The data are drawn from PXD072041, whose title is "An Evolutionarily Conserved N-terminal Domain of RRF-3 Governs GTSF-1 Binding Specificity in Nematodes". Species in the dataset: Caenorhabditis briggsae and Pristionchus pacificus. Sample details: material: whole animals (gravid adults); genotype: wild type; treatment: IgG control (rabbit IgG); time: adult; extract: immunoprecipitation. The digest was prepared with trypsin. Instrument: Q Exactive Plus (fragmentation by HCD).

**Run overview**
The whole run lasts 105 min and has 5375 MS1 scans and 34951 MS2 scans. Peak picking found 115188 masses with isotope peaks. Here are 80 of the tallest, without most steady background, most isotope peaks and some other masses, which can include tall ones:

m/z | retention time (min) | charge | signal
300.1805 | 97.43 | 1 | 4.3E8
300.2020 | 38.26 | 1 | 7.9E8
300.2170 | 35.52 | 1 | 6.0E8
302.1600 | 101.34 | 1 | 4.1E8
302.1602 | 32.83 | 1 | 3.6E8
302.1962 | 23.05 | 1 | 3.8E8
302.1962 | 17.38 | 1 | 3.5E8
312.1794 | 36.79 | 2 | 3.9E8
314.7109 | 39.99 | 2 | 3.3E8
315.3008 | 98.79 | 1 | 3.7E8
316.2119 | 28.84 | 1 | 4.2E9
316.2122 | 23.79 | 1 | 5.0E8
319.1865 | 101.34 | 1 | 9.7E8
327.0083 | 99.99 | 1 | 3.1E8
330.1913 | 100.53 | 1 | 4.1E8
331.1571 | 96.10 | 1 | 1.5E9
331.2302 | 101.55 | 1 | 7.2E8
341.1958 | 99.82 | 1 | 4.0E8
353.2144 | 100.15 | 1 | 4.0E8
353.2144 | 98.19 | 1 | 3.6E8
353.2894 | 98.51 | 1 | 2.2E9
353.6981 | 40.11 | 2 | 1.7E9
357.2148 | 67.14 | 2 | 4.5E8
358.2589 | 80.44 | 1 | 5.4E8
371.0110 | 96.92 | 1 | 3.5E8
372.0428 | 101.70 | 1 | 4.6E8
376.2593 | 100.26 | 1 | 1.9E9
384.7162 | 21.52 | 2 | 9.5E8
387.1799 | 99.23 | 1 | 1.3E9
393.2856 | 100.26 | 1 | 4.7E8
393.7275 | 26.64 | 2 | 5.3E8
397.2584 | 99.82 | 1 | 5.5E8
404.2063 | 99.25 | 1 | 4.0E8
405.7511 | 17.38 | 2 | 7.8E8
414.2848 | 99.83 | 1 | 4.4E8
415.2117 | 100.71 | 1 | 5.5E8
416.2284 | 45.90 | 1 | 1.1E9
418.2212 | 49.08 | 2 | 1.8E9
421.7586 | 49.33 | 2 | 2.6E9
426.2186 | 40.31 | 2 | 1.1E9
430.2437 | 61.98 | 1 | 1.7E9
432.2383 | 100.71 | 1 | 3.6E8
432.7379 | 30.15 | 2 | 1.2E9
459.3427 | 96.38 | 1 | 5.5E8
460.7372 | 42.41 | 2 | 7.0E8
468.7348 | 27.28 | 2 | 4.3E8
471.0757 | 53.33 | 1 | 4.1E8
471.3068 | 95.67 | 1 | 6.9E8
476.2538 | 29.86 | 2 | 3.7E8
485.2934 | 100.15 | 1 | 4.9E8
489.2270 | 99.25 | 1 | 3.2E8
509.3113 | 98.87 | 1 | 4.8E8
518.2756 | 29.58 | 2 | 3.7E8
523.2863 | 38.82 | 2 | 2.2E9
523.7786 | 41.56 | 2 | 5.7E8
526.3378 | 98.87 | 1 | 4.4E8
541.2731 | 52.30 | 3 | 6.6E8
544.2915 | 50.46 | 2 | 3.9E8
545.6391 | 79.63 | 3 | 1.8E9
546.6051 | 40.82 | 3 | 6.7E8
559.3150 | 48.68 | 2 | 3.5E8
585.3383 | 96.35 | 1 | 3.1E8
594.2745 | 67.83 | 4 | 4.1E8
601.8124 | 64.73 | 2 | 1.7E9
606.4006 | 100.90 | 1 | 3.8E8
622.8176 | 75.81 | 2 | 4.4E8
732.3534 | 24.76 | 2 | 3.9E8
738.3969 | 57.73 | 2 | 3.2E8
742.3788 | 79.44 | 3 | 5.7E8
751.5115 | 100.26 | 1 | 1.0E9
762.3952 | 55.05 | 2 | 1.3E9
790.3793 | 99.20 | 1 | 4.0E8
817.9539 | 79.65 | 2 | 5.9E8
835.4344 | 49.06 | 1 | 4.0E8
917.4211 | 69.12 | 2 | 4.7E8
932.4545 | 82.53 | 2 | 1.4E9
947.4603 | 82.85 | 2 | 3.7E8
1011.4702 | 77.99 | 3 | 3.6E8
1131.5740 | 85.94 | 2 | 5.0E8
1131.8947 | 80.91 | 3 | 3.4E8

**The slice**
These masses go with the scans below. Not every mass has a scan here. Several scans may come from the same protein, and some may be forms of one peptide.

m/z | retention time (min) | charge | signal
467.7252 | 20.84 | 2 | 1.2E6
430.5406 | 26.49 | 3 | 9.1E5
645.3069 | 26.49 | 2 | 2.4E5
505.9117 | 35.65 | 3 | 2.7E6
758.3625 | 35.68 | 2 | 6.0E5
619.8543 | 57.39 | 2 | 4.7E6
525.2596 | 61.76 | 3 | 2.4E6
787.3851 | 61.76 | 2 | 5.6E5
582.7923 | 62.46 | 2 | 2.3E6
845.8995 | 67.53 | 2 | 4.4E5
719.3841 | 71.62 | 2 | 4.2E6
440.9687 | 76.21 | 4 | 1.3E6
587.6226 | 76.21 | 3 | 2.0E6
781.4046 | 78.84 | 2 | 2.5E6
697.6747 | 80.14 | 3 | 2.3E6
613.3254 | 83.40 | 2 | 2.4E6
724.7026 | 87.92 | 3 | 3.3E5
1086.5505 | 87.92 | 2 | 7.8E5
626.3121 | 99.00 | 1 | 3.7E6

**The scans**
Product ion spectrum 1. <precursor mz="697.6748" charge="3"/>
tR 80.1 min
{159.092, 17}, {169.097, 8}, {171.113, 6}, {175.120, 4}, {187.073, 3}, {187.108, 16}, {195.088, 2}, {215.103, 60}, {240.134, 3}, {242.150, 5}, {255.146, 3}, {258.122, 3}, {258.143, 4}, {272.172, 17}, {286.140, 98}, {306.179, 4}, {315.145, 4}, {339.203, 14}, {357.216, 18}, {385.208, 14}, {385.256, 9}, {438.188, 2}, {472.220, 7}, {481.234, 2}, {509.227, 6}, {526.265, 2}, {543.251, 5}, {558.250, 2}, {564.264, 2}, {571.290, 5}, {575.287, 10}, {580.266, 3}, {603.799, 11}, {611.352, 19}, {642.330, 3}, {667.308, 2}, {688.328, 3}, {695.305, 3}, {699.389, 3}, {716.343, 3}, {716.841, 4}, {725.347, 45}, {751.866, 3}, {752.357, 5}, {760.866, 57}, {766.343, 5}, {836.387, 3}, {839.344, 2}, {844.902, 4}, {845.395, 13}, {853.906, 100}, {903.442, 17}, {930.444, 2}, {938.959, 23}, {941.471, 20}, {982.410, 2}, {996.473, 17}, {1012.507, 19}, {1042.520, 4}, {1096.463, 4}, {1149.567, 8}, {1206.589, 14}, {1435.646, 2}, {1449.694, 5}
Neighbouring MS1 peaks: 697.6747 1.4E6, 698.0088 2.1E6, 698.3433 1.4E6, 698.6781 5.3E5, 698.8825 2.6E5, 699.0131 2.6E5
Shortlist:
1. VDAVWAGWGHASENPELPR: 99%
Peak labels: [(159.092, "W immonium"), (171.113, "AV internal"), (175.120, "y1"), (187.073, "DA internal"), (187.108, "a2"), (195.088, "GH internal"), (215.103, "b2"), (255.146, "y2-NH3"), (258.122, "WA internal"), (258.143, "a3"), (272.172, "y2"), (286.140, "b3"), (306.179, "y5^2"), (315.145, "WAG internal"), (357.216, "a4"), (385.208, "b4"), (385.256, "y3"), (438.188, "GWGH internal"), (472.220, "DAVW internal"), (571.290, "b5"), (575.287, "y10^2"), (603.799, "y11^2"), (611.352, "y5"), (642.330, "b6"), (688.328, "y12-NH3^2"), (716.343, "y13-H2O^2"), (716.841, "y13-NH3^2"), (725.347, "y13^2"), (751.866, "y14-H2O^2"), (752.357, "y14-NH3^2"), (760.866, "y14^2"), (844.902, "y15-H2O^2"), (845.395, "y15-NH3^2"), (853.906, "y15^2"), (903.442, "y16^2"), (930.444, "y17-NH3^2"), (938.959, "y17^2"), (941.471, "y8"), (996.473, "y18^2"), (1012.507, "y9"), (1149.567, "y10"), (1206.589, "y11"), (1449.694, "y13")]

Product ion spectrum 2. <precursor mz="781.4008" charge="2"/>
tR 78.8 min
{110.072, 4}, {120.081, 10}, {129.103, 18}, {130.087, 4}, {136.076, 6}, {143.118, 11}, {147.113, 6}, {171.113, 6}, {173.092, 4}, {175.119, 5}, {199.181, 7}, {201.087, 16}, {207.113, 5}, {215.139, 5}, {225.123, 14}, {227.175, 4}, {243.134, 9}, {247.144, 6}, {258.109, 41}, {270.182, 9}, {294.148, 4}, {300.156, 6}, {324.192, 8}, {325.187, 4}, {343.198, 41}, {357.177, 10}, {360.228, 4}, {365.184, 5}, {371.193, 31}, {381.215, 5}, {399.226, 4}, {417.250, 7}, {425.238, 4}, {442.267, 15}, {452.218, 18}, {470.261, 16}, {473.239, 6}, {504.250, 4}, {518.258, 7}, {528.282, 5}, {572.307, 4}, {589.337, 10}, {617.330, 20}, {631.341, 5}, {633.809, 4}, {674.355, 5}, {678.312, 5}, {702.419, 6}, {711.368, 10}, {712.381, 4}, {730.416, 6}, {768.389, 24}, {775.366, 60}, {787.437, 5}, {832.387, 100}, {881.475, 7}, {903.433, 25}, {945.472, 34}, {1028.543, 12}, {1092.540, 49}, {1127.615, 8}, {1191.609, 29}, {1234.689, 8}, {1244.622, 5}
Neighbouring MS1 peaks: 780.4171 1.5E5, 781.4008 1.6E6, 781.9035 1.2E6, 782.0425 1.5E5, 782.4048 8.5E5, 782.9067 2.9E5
Shortlist:
1. AEGIVFIGPPSEAM(+15.99)K: 98%
Peak labels: [(120.081, "F immonium"), (129.103, "y1-H2O"), (130.087, "y1-NH3"), (143.118, "GI-CO internal"), (147.113, "y1"), (171.113, "GI internal"), (173.092, "a2"), (201.087, "b2"), (247.144, "VF internal"), (258.109, "b3"), (270.182, "GIV internal"), (294.148, "y2"), (300.156, "EGI internal"), (343.198, "a4"), (360.228, "IVF internal"), (365.184, "y3"), (371.193, "b4"), (399.226, "EGIV internal"), (417.250, "GIVF internal"), (442.267, "a5"), (470.261, "b5"), (473.239, "y9^2"), (589.337, "a6"), (617.330, "b6"), (678.312, "y6"), (702.419, "a7"), (711.368, "y7-CH4SO"), (730.416, "b7"), (768.389, "y8-CH4SO"), (775.366, "y7"), (787.437, "b8"), (832.387, "y8"), (881.475, "y9-CH4SO"), (945.472, "y9"), (1028.543, "y10-CH4SO"), (1092.540, "y10"), (1127.615, "y11-CH4SO"), (1191.609, "y11")]

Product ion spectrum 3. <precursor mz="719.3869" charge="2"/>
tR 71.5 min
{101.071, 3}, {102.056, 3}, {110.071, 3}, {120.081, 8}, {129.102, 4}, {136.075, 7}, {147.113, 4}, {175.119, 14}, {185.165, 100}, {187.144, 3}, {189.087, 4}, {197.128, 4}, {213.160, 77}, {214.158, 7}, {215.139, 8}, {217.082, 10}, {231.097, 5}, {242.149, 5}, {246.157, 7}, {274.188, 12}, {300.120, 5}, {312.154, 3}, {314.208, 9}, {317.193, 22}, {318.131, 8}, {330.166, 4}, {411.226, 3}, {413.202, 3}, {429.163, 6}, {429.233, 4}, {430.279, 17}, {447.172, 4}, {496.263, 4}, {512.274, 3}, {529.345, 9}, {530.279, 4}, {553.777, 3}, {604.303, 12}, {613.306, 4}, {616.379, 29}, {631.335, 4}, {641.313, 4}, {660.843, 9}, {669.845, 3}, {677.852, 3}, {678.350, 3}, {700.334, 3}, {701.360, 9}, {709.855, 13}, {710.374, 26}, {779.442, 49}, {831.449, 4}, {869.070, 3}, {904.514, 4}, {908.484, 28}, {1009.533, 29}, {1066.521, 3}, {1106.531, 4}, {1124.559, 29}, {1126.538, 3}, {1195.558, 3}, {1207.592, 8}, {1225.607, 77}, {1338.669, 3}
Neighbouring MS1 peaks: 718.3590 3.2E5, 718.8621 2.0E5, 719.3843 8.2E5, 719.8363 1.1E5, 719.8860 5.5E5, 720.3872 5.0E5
Shortlist:
1. VLTDTEYSVIAAR: 99%
Peak labels: [(102.056, "E immonium"), (136.075, "Y immonium"), (175.119, "y1"), (185.165, "a2"), (187.144, "LT-CO internal"), (189.087, "TD-CO internal"), (197.128, "LT-H2O internal"), (213.160, "b2"), (215.139, "LT internal"), (217.082, "TD internal"), (231.097, "TE internal"), (246.157, "y2"), (300.120, "TDT-H2O internal"), (312.154, "LTD-H2O internal"), (314.208, "b3"), (317.193, "y3"), (318.131, "TDT internal"), (330.166, "LTD internal"), (411.226, "b4-H2O"), (429.233, "b4"), (430.279, "y4"), (447.172, "TDTE internal"), (496.263, "y9-H2O^2"), (512.274, "b5-H2O"), (529.345, "y5"), (530.279, "b5"), (553.777, "y10-H2O^2"), (604.303, "y11-H2O^2"), (613.306, "y11^2"), (616.379, "y6"), (641.313, "b6-H2O"), (660.843, "y12-H2O^2"), (669.845, "y12^2"), (710.374, "parent-H2O^2"), (779.442, "y7"), (908.484, "y8"), (1009.533, "y9"), (1124.559, "y10"), (1207.592, "y11-H2O"), (1225.607, "y11")]

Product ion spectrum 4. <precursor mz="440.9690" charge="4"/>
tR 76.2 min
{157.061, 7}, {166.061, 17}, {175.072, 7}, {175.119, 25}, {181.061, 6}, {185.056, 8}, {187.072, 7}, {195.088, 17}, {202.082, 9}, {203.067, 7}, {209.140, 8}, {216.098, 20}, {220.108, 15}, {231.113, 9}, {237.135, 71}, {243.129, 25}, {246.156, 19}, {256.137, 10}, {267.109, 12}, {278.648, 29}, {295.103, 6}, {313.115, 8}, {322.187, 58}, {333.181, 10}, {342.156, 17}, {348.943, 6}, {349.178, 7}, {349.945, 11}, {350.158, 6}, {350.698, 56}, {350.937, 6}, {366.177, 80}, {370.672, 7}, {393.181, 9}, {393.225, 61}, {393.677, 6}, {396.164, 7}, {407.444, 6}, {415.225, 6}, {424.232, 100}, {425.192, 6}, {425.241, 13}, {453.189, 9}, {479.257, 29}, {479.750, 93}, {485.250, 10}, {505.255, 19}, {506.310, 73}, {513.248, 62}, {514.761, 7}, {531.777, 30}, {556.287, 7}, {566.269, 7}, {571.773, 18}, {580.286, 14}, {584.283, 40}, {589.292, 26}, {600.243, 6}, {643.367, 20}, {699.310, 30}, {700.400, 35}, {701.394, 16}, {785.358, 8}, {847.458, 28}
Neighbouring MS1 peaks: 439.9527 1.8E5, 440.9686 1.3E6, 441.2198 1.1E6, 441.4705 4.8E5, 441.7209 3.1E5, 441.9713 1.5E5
Shortlist:
1. VHEFADSQFGHLFAR: 99%
Peak labels: [(175.072, "DS-CO internal"), (175.119, "y1"), (185.056, "DS-H2O internal"), (187.072, "AD internal"), (195.088, "GH internal"), (203.067, "DS internal"), (209.140, "a2"), (216.098, "SQ internal"), (237.135, "b2"), (246.156, "y2"), (267.109, "HE internal"), (322.187, "y5^2"), (342.156, "FGH internal"), (350.158, "b6^2"), (350.698, "y6^2"), (366.177, "b3"), (393.225, "y3"), (393.677, "b7^2"), (424.232, "y7^2"), (479.750, "y8-NH3^2"), (485.250, "a4"), (506.310, "y4"), (513.248, "b4"), (531.777, "y9^2"), (556.287, "a5"), (566.269, "b5-H2O"), (580.286, "y10-H2O^2"), (584.283, "b5"), (589.292, "y10^2"), (643.367, "y5"), (699.310, "b6"), (785.358, "b14-NH3^2"), (847.458, "y7")]

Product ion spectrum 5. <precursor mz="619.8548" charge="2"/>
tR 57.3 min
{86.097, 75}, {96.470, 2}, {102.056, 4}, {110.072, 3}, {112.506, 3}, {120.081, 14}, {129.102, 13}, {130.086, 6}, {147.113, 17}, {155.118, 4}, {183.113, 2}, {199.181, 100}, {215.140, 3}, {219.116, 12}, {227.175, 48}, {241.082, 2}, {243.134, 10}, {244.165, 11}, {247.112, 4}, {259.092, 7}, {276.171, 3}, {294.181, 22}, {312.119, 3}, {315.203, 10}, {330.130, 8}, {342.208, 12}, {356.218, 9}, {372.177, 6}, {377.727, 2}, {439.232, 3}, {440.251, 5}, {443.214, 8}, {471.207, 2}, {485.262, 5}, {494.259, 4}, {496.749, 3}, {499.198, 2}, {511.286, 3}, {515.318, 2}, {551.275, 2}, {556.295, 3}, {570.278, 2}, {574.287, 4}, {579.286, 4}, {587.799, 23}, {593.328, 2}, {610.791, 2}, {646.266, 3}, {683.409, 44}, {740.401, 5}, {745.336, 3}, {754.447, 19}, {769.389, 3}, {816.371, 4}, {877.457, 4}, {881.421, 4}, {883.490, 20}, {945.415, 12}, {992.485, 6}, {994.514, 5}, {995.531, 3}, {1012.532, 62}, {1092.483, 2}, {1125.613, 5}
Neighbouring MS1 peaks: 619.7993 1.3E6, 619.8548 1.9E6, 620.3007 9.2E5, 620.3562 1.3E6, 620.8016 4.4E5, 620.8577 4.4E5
Shortlist:
1. IIEEAPASIAPK: 99%
Peak labels: [(86.097, "L/I immonium"), (102.056, "E immonium"), (129.102, "y1-H2O"), (130.086, "y1-NH3"), (147.113, "y1"), (199.181, "a2"), (215.140, "IE-CO internal"), (227.175, "b2"), (241.082, "EE-H2O internal"), (243.134, "IE internal"), (244.165, "y2"), (259.092, "EE internal"), (312.119, "EEA-H2O internal"), (315.203, "y3"), (330.130, "EEA internal"), (342.208, "y7^2"), (356.218, "b3"), (372.177, "IEE internal"), (377.727, "y8^2"), (440.251, "PASIA internal"), (443.214, "IEEA internal"), (485.262, "b4"), (515.318, "y5"), (556.295, "b5"), (683.409, "y7"), (754.447, "y8"), (883.490, "y9"), (994.514, "y10-H2O"), (1012.532, "y10"), (1125.613, "y11")]

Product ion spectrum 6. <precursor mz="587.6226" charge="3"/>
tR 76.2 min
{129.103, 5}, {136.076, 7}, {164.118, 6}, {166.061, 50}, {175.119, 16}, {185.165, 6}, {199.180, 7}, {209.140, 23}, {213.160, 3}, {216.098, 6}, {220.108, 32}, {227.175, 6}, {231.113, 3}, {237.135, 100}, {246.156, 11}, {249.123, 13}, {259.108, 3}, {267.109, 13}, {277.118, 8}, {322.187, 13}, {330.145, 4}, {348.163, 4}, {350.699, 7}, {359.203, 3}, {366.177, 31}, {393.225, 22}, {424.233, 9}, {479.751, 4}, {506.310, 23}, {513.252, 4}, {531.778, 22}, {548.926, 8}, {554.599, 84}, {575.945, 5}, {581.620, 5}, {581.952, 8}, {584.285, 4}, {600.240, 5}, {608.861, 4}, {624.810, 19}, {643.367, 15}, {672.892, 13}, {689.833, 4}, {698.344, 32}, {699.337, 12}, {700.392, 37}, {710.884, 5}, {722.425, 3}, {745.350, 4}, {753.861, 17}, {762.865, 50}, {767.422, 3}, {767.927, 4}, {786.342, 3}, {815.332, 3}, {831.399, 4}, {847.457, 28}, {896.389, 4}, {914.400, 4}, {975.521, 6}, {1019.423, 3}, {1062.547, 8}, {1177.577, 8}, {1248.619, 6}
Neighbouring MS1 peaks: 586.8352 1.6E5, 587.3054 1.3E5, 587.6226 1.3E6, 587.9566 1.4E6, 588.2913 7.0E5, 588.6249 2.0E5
The same neutral mass as scan 4, at another charge and at about the same time. The peaks in common include scan 4's y3, y4, y5, y5^2, y6^2, y7, y7^2 and y9^2.
Shortlist:
1. VHEFADSQFGHLFAR: 99%
Peak labels: [(175.119, "y1"), (209.140, "a2"), (216.098, "SQ internal"), (237.135, "b2"), (246.156, "y2"), (249.123, "EF-CO internal"), (259.108, "EF-H2O internal"), (267.109, "HE internal"), (277.118, "EF internal"), (322.187, "y5^2"), (348.163, "b3-H2O"), (350.699, "y6^2"), (366.177, "b3"), (393.225, "y3"), (424.233, "y7^2"), (479.751, "y8-NH3^2"), (506.310, "y4"), (513.252, "b4"), (531.778, "y9^2"), (554.599, "y14^3"), (581.620, "parent-H2O^3"), (581.952, "parent-NH3^3"), (584.285, "b5"), (624.810, "y11^2"), (643.367, "y5"), (689.833, "y12-NH3^2"), (698.344, "y12^2"), (700.392, "y6"), (753.861, "y13-H2O^2"), (762.865, "y13^2"), (786.342, "b7"), (831.399, "y14^2"), (847.457, "y7"), (896.389, "b8-H2O"), (914.400, "b8"), (975.521, "y8"), (1062.547, "y9"), (1177.577, "y10"), (1248.619, "y11")]

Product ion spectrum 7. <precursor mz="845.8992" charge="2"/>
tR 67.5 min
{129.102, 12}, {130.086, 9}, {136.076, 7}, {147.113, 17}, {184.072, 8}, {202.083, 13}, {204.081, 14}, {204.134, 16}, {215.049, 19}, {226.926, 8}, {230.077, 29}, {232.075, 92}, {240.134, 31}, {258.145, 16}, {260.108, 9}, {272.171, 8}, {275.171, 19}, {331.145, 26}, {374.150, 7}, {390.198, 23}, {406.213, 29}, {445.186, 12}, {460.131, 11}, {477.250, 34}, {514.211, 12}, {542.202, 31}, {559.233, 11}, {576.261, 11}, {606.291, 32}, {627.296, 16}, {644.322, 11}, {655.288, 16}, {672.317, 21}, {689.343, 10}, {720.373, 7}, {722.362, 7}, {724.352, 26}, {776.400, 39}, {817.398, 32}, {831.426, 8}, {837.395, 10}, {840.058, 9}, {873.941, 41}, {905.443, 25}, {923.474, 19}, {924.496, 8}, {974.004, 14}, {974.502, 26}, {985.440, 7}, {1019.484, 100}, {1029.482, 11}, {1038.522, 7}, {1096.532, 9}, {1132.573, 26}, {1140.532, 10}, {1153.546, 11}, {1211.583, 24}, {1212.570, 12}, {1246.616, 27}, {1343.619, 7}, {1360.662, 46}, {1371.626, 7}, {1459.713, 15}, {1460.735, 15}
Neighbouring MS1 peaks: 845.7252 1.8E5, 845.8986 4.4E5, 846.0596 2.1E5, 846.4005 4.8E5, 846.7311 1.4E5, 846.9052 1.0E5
Shortlist:
1. AC(+57.02)VNNINEGLEAMQK: 99%
Peak labels: [(129.102, "y1-H2O"), (130.086, "y1-NH3"), (147.113, "y1"), (204.081, "a2"), (232.075, "b2"), (258.145, "y2-NH3"), (260.108, "C(+57.02)V internal"), (275.171, "y2"), (331.145, "b3"), (374.150, "C(+57.02)VN internal"), (406.213, "y3"), (445.186, "b4"), (477.250, "y4"), (542.202, "b5-NH3"), (559.233, "b5"), (606.291, "y5"), (644.322, "a6"), (655.288, "b6-NH3"), (672.317, "b6"), (776.400, "y7"), (837.395, "parent-NH3^2"), (905.443, "y8"), (1019.484, "y9"), (1132.573, "y10"), (1246.616, "y11"), (1343.619, "y12-NH3"), (1360.662, "y12"), (1459.713, "y13")]

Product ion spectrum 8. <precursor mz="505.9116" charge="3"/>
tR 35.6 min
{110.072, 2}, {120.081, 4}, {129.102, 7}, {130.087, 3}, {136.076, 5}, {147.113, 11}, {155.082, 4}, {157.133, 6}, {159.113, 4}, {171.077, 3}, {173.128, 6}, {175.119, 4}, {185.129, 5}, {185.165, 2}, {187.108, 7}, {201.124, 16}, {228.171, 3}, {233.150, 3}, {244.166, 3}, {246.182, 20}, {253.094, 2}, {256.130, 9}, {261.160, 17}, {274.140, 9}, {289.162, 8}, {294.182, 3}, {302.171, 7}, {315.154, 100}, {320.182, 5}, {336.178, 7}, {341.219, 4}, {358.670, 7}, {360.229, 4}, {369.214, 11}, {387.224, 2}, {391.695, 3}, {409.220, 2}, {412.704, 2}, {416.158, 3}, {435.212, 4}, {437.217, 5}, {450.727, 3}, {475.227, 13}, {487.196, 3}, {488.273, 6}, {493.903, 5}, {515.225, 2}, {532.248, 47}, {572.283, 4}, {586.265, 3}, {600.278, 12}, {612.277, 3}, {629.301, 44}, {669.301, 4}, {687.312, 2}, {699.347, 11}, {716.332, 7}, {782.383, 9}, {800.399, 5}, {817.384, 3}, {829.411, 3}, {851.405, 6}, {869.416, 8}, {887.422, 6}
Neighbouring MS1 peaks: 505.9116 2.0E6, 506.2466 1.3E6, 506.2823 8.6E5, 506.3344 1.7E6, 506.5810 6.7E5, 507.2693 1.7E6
Shortlist:
1. LADHYVTSPGGENR: 99%
Peak labels: [(110.072, "H immonium"), (136.076, "Y immonium"), (155.082, "PG internal"), (157.133, "a2"), (173.128, "VT-CO internal"), (175.119, "y1"), (185.129, "b2"), (201.124, "VT internal"), (253.094, "DH internal"), (289.162, "y2"), (315.154, "y6^2"), (358.670, "y7^2"), (391.695, "b7-H2O^2"), (409.220, "a4"), (416.158, "DHY internal"), (435.212, "b8-H2O^2"), (437.217, "b4"), (475.227, "y4"), (487.196, "ADHY internal"), (515.225, "y5-NH3"), (532.248, "y5"), (572.283, "a5"), (600.278, "b5"), (612.277, "y6-NH3"), (629.301, "y6"), (699.347, "b6"), (716.332, "y7"), (782.383, "b7-H2O"), (800.399, "b7"), (817.384, "y8"), (869.416, "b8-H2O"), (887.422, "b8")]

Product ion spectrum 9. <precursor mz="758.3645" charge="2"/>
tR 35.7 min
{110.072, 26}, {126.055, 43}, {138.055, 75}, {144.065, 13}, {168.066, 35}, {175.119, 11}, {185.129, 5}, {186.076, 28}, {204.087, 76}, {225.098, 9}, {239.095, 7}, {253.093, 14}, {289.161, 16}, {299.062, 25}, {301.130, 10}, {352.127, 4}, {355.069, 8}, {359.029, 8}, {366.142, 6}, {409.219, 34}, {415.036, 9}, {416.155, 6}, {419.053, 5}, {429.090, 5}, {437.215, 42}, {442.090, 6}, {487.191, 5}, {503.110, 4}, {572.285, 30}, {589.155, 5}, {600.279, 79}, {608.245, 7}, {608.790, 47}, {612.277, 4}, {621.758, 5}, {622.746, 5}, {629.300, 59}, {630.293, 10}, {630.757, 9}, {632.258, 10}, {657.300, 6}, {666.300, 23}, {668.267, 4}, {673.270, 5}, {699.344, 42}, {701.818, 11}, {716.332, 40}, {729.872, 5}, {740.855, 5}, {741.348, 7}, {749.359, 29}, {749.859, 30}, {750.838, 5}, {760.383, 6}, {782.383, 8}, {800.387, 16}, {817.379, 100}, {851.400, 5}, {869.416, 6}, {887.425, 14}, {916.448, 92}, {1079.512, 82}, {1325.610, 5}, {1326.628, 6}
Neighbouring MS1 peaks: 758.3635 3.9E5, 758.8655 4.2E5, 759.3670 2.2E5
Same neutral mass as scan 8, at another charge and at about the same time. Shared peaks include scan 8's b6, b7, b8, y1, y2, y6, y7 and y8.
Shortlist:
1. LADHYVTSPGGENR: 99%
Peak labels: [(110.072, "H immonium"), (175.119, "y1"), (185.129, "b2"), (225.098, "DH-CO internal"), (253.093, "DH internal"), (289.161, "y2"), (301.130, "HY internal"), (409.219, "a4"), (416.155, "DHY internal"), (437.215, "b4"), (487.191, "ADHY internal"), (572.285, "a5"), (600.279, "b5"), (608.790, "y11^2"), (612.277, "y6-NH3"), (629.300, "y6"), (657.300, "y12-H2O^2"), (666.300, "y12^2"), (699.344, "b6"), (701.818, "y13^2"), (716.332, "y7"), (749.359, "parent-H2O^2"), (749.859, "parent-H2O^2 13C"), (782.383, "b7-H2O"), (800.387, "b7"), (817.379, "y8"), (869.416, "b8-H2O"), (887.425, "b8"), (916.448, "y9"), (1079.512, "y10")]

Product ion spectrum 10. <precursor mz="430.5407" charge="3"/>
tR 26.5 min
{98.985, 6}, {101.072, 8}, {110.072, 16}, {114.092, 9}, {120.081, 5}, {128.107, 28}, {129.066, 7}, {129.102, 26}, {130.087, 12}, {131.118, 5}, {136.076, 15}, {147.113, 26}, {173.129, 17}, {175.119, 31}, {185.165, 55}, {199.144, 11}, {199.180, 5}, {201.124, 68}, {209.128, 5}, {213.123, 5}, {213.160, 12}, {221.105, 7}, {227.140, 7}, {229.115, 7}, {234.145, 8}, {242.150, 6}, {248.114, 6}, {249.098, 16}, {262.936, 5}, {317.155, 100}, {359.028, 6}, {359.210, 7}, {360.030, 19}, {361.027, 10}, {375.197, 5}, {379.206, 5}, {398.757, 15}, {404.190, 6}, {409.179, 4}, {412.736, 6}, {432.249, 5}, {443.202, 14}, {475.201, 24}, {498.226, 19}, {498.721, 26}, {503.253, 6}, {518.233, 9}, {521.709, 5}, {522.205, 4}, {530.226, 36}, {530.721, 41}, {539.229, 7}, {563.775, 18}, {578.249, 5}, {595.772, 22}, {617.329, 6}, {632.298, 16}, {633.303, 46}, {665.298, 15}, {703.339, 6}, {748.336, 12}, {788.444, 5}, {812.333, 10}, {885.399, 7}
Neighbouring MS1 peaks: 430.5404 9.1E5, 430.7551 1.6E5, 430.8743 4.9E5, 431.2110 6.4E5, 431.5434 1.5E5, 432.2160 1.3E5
Shortlist:
1. VLQHM(+15.99)FNNDR: 99%
Peak labels: [(101.072, "Q immonium"), (110.072, "H immonium"), (120.081, "F immonium"), (175.119, "y1"), (185.165, "a2"), (213.160, "b2"), (379.206, "LQH internal"), (404.190, "y3"), (443.202, "y7-CH4SO^2"), (475.201, "y7^2"), (518.233, "y4"), (530.226, "y8-H2O^2"), (530.721, "y8-NH3^2"), (539.229, "y8^2"), (563.775, "y9-CH4SO^2"), (595.772, "y9^2"), (665.298, "y5"), (748.336, "y6-CH4SO"), (812.333, "y6"), (885.399, "y7-CH4SO")]

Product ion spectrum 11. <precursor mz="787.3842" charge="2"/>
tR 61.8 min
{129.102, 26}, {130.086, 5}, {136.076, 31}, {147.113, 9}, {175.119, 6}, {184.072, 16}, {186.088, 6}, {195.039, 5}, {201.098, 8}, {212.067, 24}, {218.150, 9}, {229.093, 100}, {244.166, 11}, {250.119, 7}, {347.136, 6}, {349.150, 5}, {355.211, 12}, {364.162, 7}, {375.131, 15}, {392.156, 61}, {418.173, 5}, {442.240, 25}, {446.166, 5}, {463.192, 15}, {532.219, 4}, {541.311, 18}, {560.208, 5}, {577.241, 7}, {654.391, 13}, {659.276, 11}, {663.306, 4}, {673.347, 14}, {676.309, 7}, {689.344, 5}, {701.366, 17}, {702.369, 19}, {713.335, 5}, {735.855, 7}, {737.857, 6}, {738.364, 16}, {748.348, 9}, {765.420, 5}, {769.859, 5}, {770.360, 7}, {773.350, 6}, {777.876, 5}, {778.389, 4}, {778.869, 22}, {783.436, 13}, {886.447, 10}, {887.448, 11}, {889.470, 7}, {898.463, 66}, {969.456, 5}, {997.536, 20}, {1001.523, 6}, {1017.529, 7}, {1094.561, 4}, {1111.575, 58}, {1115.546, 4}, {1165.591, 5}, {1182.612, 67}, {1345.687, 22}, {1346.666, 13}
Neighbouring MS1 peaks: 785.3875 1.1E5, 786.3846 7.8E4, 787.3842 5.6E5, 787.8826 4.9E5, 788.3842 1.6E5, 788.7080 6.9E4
Shortlist:
1. NNYANVDEIVSHAK: 99%
Peak labels: [(129.102, "y1-H2O"), (130.086, "y1-NH3"), (136.076, "Y immonium"), (147.113, "y1"), (186.088, "AN internal"), (201.098, "a2"), (212.067, "b2-NH3"), (218.150, "y2"), (229.093, "b2"), (349.150, "NYA internal"), (355.211, "y3"), (364.162, "a3"), (375.131, "b3-NH3"), (392.156, "b3"), (442.240, "y4"), (446.166, "b4-NH3"), (463.192, "b4"), (541.311, "y5"), (560.208, "b5-NH3"), (577.241, "b5"), (654.391, "y6"), (659.276, "b6-NH3"), (673.347, "y12^2"), (676.309, "b6"), (765.420, "y7-H2O"), (778.389, "parent-H2O^2"), (778.869, "parent-NH3^2"), (783.436, "y7"), (898.463, "y8"), (997.536, "y9"), (1094.561, "y10-NH3"), (1111.575, "y10"), (1165.591, "y11-NH3"), (1182.612, "y11"), (1345.687, "y12")]

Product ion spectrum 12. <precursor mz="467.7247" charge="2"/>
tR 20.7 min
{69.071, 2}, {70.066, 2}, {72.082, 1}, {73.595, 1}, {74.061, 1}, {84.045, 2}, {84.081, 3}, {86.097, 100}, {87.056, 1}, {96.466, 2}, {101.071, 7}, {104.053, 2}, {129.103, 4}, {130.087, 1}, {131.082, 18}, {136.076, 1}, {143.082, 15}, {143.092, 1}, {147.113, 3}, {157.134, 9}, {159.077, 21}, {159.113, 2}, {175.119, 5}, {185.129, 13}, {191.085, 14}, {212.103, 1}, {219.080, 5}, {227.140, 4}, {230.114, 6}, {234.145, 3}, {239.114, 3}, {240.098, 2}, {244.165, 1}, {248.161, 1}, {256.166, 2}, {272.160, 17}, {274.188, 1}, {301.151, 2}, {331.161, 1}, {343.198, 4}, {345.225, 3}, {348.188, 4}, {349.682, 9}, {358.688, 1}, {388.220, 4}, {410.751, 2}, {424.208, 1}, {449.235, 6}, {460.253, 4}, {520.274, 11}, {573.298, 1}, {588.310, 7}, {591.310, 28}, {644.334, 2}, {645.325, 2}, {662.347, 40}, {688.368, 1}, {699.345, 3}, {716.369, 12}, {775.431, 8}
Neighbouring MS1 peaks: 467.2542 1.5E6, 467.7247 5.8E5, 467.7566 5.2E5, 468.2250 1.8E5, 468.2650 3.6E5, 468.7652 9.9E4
Shortlist:
1. SMQQDAVR: 98%
Peak labels: [(72.082, "V immonium"), (84.045, "Q-NH3 immonium"), (101.071, "Q immonium"), (104.053, "M immonium"), (175.119, "y1"), (191.085, "a2"), (219.080, "b2"), (274.188, "y2"), (345.225, "y3"), (349.682, "y6-H2O^2"), (358.688, "y6^2"), (424.208, "y7^2"), (460.253, "y4"), (588.310, "y5"), (699.345, "y6-NH3"), (716.369, "y6")]
Another precursor seems to contribute: SAIAAATNSK (2+), giving y1 147.113, b2 159.077, y2 234.145, b3 272.160, b4 343.198, y3 348.188, y4 449.235, y5 520.274, y6 591.310, y7 662.347, y8 775.431

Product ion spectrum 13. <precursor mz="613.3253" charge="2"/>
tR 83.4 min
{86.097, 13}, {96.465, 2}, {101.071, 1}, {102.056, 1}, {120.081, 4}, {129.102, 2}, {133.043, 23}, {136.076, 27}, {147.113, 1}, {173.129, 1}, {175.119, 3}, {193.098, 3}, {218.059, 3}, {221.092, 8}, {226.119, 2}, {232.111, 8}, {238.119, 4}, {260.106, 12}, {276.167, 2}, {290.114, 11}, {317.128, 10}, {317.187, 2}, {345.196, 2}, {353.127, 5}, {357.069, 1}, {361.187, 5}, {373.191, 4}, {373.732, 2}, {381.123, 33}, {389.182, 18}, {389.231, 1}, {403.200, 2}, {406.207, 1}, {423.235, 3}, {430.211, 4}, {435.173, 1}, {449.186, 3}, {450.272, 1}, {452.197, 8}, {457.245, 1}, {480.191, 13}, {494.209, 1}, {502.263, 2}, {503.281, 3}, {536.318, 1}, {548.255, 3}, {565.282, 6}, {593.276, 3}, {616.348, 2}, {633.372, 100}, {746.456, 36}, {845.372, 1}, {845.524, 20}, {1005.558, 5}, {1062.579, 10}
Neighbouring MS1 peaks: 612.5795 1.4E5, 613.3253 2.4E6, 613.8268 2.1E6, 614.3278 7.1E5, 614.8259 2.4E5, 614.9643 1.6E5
Shortlist:
1. YGC(+57.02)VIPIFTR: 99%
Peak labels: [(86.097, "L/I immonium"), (120.081, "F immonium"), (133.043, "C(cam) immonium"), (136.076, "Y immonium"), (175.119, "y1"), (193.098, "a2"), (218.059, "GC(+57.02) internal"), (221.092, "b2"), (232.111, "C(+57.02)V-CO internal"), (260.106, "C(+57.02)V internal"), (276.167, "y2"), (317.128, "GC(+57.02)V internal"), (317.187, "y5^2"), (353.127, "a3"), (373.191, "C(+57.02)VI internal"), (373.732, "y6^2"), (381.123, "b3"), (406.207, "y3-NH3"), (423.235, "y3"), (430.211, "GC(+57.02)VI internal"), (452.197, "a4"), (480.191, "b4"), (503.281, "y8^2"), (536.318, "y4"), (565.282, "a5"), (593.276, "b5"), (616.348, "y5-NH3"), (633.372, "y5"), (746.456, "y6"), (845.524, "y7"), (1005.558, "y8"), (1062.579, "y9")]

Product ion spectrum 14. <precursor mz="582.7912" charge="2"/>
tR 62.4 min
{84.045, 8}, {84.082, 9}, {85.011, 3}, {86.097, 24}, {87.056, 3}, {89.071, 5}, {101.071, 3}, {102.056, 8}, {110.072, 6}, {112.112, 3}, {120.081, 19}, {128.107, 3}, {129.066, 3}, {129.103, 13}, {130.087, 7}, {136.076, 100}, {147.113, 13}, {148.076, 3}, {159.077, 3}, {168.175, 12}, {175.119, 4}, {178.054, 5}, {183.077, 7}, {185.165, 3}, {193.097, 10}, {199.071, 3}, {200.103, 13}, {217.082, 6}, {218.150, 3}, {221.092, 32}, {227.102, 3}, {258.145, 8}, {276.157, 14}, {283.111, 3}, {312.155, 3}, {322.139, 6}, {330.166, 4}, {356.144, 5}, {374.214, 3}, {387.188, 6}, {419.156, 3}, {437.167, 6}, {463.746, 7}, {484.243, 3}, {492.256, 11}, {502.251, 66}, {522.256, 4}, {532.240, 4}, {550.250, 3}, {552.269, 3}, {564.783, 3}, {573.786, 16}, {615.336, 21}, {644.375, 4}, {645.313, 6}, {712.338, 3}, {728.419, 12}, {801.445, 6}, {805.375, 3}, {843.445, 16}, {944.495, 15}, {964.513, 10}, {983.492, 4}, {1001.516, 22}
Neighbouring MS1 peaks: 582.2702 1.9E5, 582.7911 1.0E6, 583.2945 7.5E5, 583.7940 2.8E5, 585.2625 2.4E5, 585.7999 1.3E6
Shortlist:
1. YGTDLLPEEK: 99%
Peak labels: [(84.045, "E-H2O immonium"), (84.082, "K-NH3 immonium"), (86.097, "L/I immonium"), (102.056, "E immonium"), (129.103, "y1-H2O"), (130.087, "y1-NH3"), (136.076, "Y immonium"), (147.113, "y1"), (159.077, "GT internal"), (193.097, "a2"), (199.071, "TD-H2O internal"), (217.082, "TD internal"), (221.092, "b2"), (227.102, "PE internal"), (258.145, "y2-H2O"), (276.157, "y2"), (312.155, "TDL-H2O internal"), (322.139, "b3"), (330.166, "TDL internal"), (356.144, "PEE internal"), (387.188, "y3-H2O"), (419.156, "b4-H2O"), (437.167, "b4"), (463.746, "y8-H2O^2"), (484.243, "y4-H2O"), (492.256, "y9-H2O^2"), (502.251, "y4"), (522.256, "a5"), (532.240, "b5-H2O"), (550.250, "b5"), (573.786, "parent-H2O^2"), (615.336, "y5"), (728.419, "y6"), (843.445, "y7"), (944.495, "y8"), (1001.516, "y9")]

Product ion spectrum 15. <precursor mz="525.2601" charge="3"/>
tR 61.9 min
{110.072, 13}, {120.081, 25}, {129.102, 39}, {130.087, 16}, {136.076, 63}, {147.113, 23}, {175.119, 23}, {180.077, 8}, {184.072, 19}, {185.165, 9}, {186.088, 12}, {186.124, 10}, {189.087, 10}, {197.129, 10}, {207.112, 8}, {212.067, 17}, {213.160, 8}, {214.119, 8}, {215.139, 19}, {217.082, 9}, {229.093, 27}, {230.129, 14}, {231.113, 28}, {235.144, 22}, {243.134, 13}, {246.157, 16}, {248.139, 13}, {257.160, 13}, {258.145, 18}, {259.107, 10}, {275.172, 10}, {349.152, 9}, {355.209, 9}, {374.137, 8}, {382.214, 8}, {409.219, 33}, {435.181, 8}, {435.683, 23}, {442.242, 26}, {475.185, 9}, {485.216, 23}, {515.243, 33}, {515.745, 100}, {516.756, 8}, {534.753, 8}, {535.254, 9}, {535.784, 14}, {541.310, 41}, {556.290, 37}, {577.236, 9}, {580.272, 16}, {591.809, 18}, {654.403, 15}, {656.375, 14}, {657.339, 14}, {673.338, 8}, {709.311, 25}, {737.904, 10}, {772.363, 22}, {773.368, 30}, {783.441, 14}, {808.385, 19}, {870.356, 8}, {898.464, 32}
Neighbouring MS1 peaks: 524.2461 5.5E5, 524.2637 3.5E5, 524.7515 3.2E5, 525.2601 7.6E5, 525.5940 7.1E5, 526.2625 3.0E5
The same neutral mass as scan 11, in a different charge state and at about the same time. The peaks in common include that scan's b5, y1, y3, y4, y5, y7, y8 and y12^2.
Shortlist:
1. NNYANVDEIVSHAK: 99%
Peak labels: [(110.072, "H immonium"), (129.102, "y1-H2O"), (130.087, "y1-NH3"), (136.076, "Y immonium"), (147.113, "y1"), (212.067, "b2-NH3"), (229.093, "b2"), (349.152, "NYA internal"), (355.209, "y3"), (442.242, "y4"), (541.310, "y5"), (556.290, "y10^2"), (577.236, "b5"), (591.809, "y11^2"), (673.338, "y12^2"), (783.441, "y7"), (898.464, "y8")]

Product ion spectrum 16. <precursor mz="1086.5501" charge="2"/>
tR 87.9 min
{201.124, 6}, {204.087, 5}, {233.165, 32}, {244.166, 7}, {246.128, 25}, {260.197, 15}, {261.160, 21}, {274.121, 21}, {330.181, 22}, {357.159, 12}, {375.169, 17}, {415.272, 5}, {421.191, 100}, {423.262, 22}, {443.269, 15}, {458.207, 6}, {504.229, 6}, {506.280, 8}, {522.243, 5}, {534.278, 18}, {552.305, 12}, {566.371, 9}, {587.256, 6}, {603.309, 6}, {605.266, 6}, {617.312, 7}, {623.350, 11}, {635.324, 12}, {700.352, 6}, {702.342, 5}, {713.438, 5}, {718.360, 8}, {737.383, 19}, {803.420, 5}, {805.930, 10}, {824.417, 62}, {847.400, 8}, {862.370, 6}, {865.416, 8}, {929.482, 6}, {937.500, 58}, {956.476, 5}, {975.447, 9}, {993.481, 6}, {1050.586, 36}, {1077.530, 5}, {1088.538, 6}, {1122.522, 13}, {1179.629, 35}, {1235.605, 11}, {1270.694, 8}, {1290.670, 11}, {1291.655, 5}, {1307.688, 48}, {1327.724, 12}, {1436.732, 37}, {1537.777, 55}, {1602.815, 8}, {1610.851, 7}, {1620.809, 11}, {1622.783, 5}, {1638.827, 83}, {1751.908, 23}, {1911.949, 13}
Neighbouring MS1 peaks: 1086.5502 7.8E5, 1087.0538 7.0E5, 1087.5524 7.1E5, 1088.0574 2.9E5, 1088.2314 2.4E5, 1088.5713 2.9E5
Shortlist:
1. FIC(+57.02)ITTEQEILSNAEYLK: 99%
Peak labels: [(201.124, "LS internal"), (233.165, "a2"), (246.128, "IC(+57.02)-CO internal"), (260.197, "y2"), (261.160, "b2"), (274.121, "IC(+57.02) internal"), (357.159, "C(+57.02)IT-H2O internal"), (375.169, "C(+57.02)IT internal"), (421.191, "b3"), (423.262, "y3"), (506.280, "a4"), (534.278, "b4"), (552.305, "y4"), (617.312, "b5-H2O"), (635.324, "b5"), (718.360, "b6-H2O"), (737.383, "y6"), (824.417, "y7"), (847.400, "b7-H2O"), (865.416, "b7"), (937.500, "y8"), (956.476, "y16^2"), (993.481, "b8"), (1050.586, "y9"), (1122.522, "b9"), (1179.629, "y10"), (1235.605, "b10"), (1290.670, "y11-NH3"), (1307.688, "y11"), (1436.732, "y12"), (1537.777, "y13"), (1620.809, "b14"), (1638.827, "y14"), (1751.908, "y15"), (1911.949, "y16")]

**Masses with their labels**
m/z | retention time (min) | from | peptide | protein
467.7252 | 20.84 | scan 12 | SMQQDAVR | Acetyl-CoA carboxylase (A0A2A6CU41)
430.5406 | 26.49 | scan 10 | VLQHM(+15.99)FNNDR | Acetyl-CoA carboxylase (A0A2A6CU41)
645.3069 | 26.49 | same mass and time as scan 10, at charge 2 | VLQHM(+15.99)FNNDR | Acetyl-CoA carboxylase (A0A2A6CU41)
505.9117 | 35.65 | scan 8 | LADHYVTSPGGENR | Acetyl-CoA carboxylase (A0A2A6CU41)
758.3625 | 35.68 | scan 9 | LADHYVTSPGGENR | Acetyl-CoA carboxylase (A0A2A6CU41)
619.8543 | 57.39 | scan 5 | IIEEAPASIAPK | Acetyl-CoA carboxylase (A0A2A6CU41)
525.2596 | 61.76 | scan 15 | NNYANVDEIVSHAK | Acetyl-CoA carboxylase (A0A2A6CU41)
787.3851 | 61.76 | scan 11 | NNYANVDEIVSHAK | Acetyl-CoA carboxylase (A0A2A6CU41)
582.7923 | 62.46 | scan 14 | YGTDLLPEEK | Acetyl-CoA carboxylase (A0A2A6CU41)
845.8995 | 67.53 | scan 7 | AC(+57.02)VNNINEGLEAMQK | Acetyl-CoA carboxylase (A0A2A6CU41)
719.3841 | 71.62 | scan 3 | VLTDTEYSVIAAR | Acetyl-CoA carboxylase (A0A2A6CU41)
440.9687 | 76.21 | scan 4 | VHEFADSQFGHLFAR | Acetyl-CoA carboxylase (A0A2A6CU41)
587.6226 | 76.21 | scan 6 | VHEFADSQFGHLFAR | Acetyl-CoA carboxylase (A0A2A6CU41)
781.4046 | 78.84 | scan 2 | AEGIVFIGPPSEAM(+15.99)K | Acetyl-CoA carboxylase (A0A2A6CU41)
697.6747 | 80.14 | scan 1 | VDAVWAGWGHASENPELPR | Acetyl-CoA carboxylase (A0A2A6CU41)
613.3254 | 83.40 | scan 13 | YGC(+57.02)VIPIFTR | Acetyl-CoA carboxylase (A0A2A6CU41)
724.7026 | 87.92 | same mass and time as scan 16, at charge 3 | FIC(+57.02)ITTEQEILSNAEYLK | Acetyl-CoA carboxylase (A0A2A6CU41)
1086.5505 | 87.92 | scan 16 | FIC(+57.02)ITTEQEILSNAEYLK | Acetyl-CoA carboxylase (A0A2A6CU41)
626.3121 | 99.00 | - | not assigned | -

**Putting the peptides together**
- Scans 1, 2, 3, 4, 5, 6, 7, 8, 9, 10, 11, 12, 13, 14, 15 and 16: 13 peptides of Acetyl-CoA carboxylase (WBGene00095227, A0A2A6CU41, Pristionchus pacificus). These scans cover residues 130-139, 143-188, 192-210, 214-228, 288-302, 368-377, 388-399, 404-411, 487-509 and 549-563 of its 2202 residues.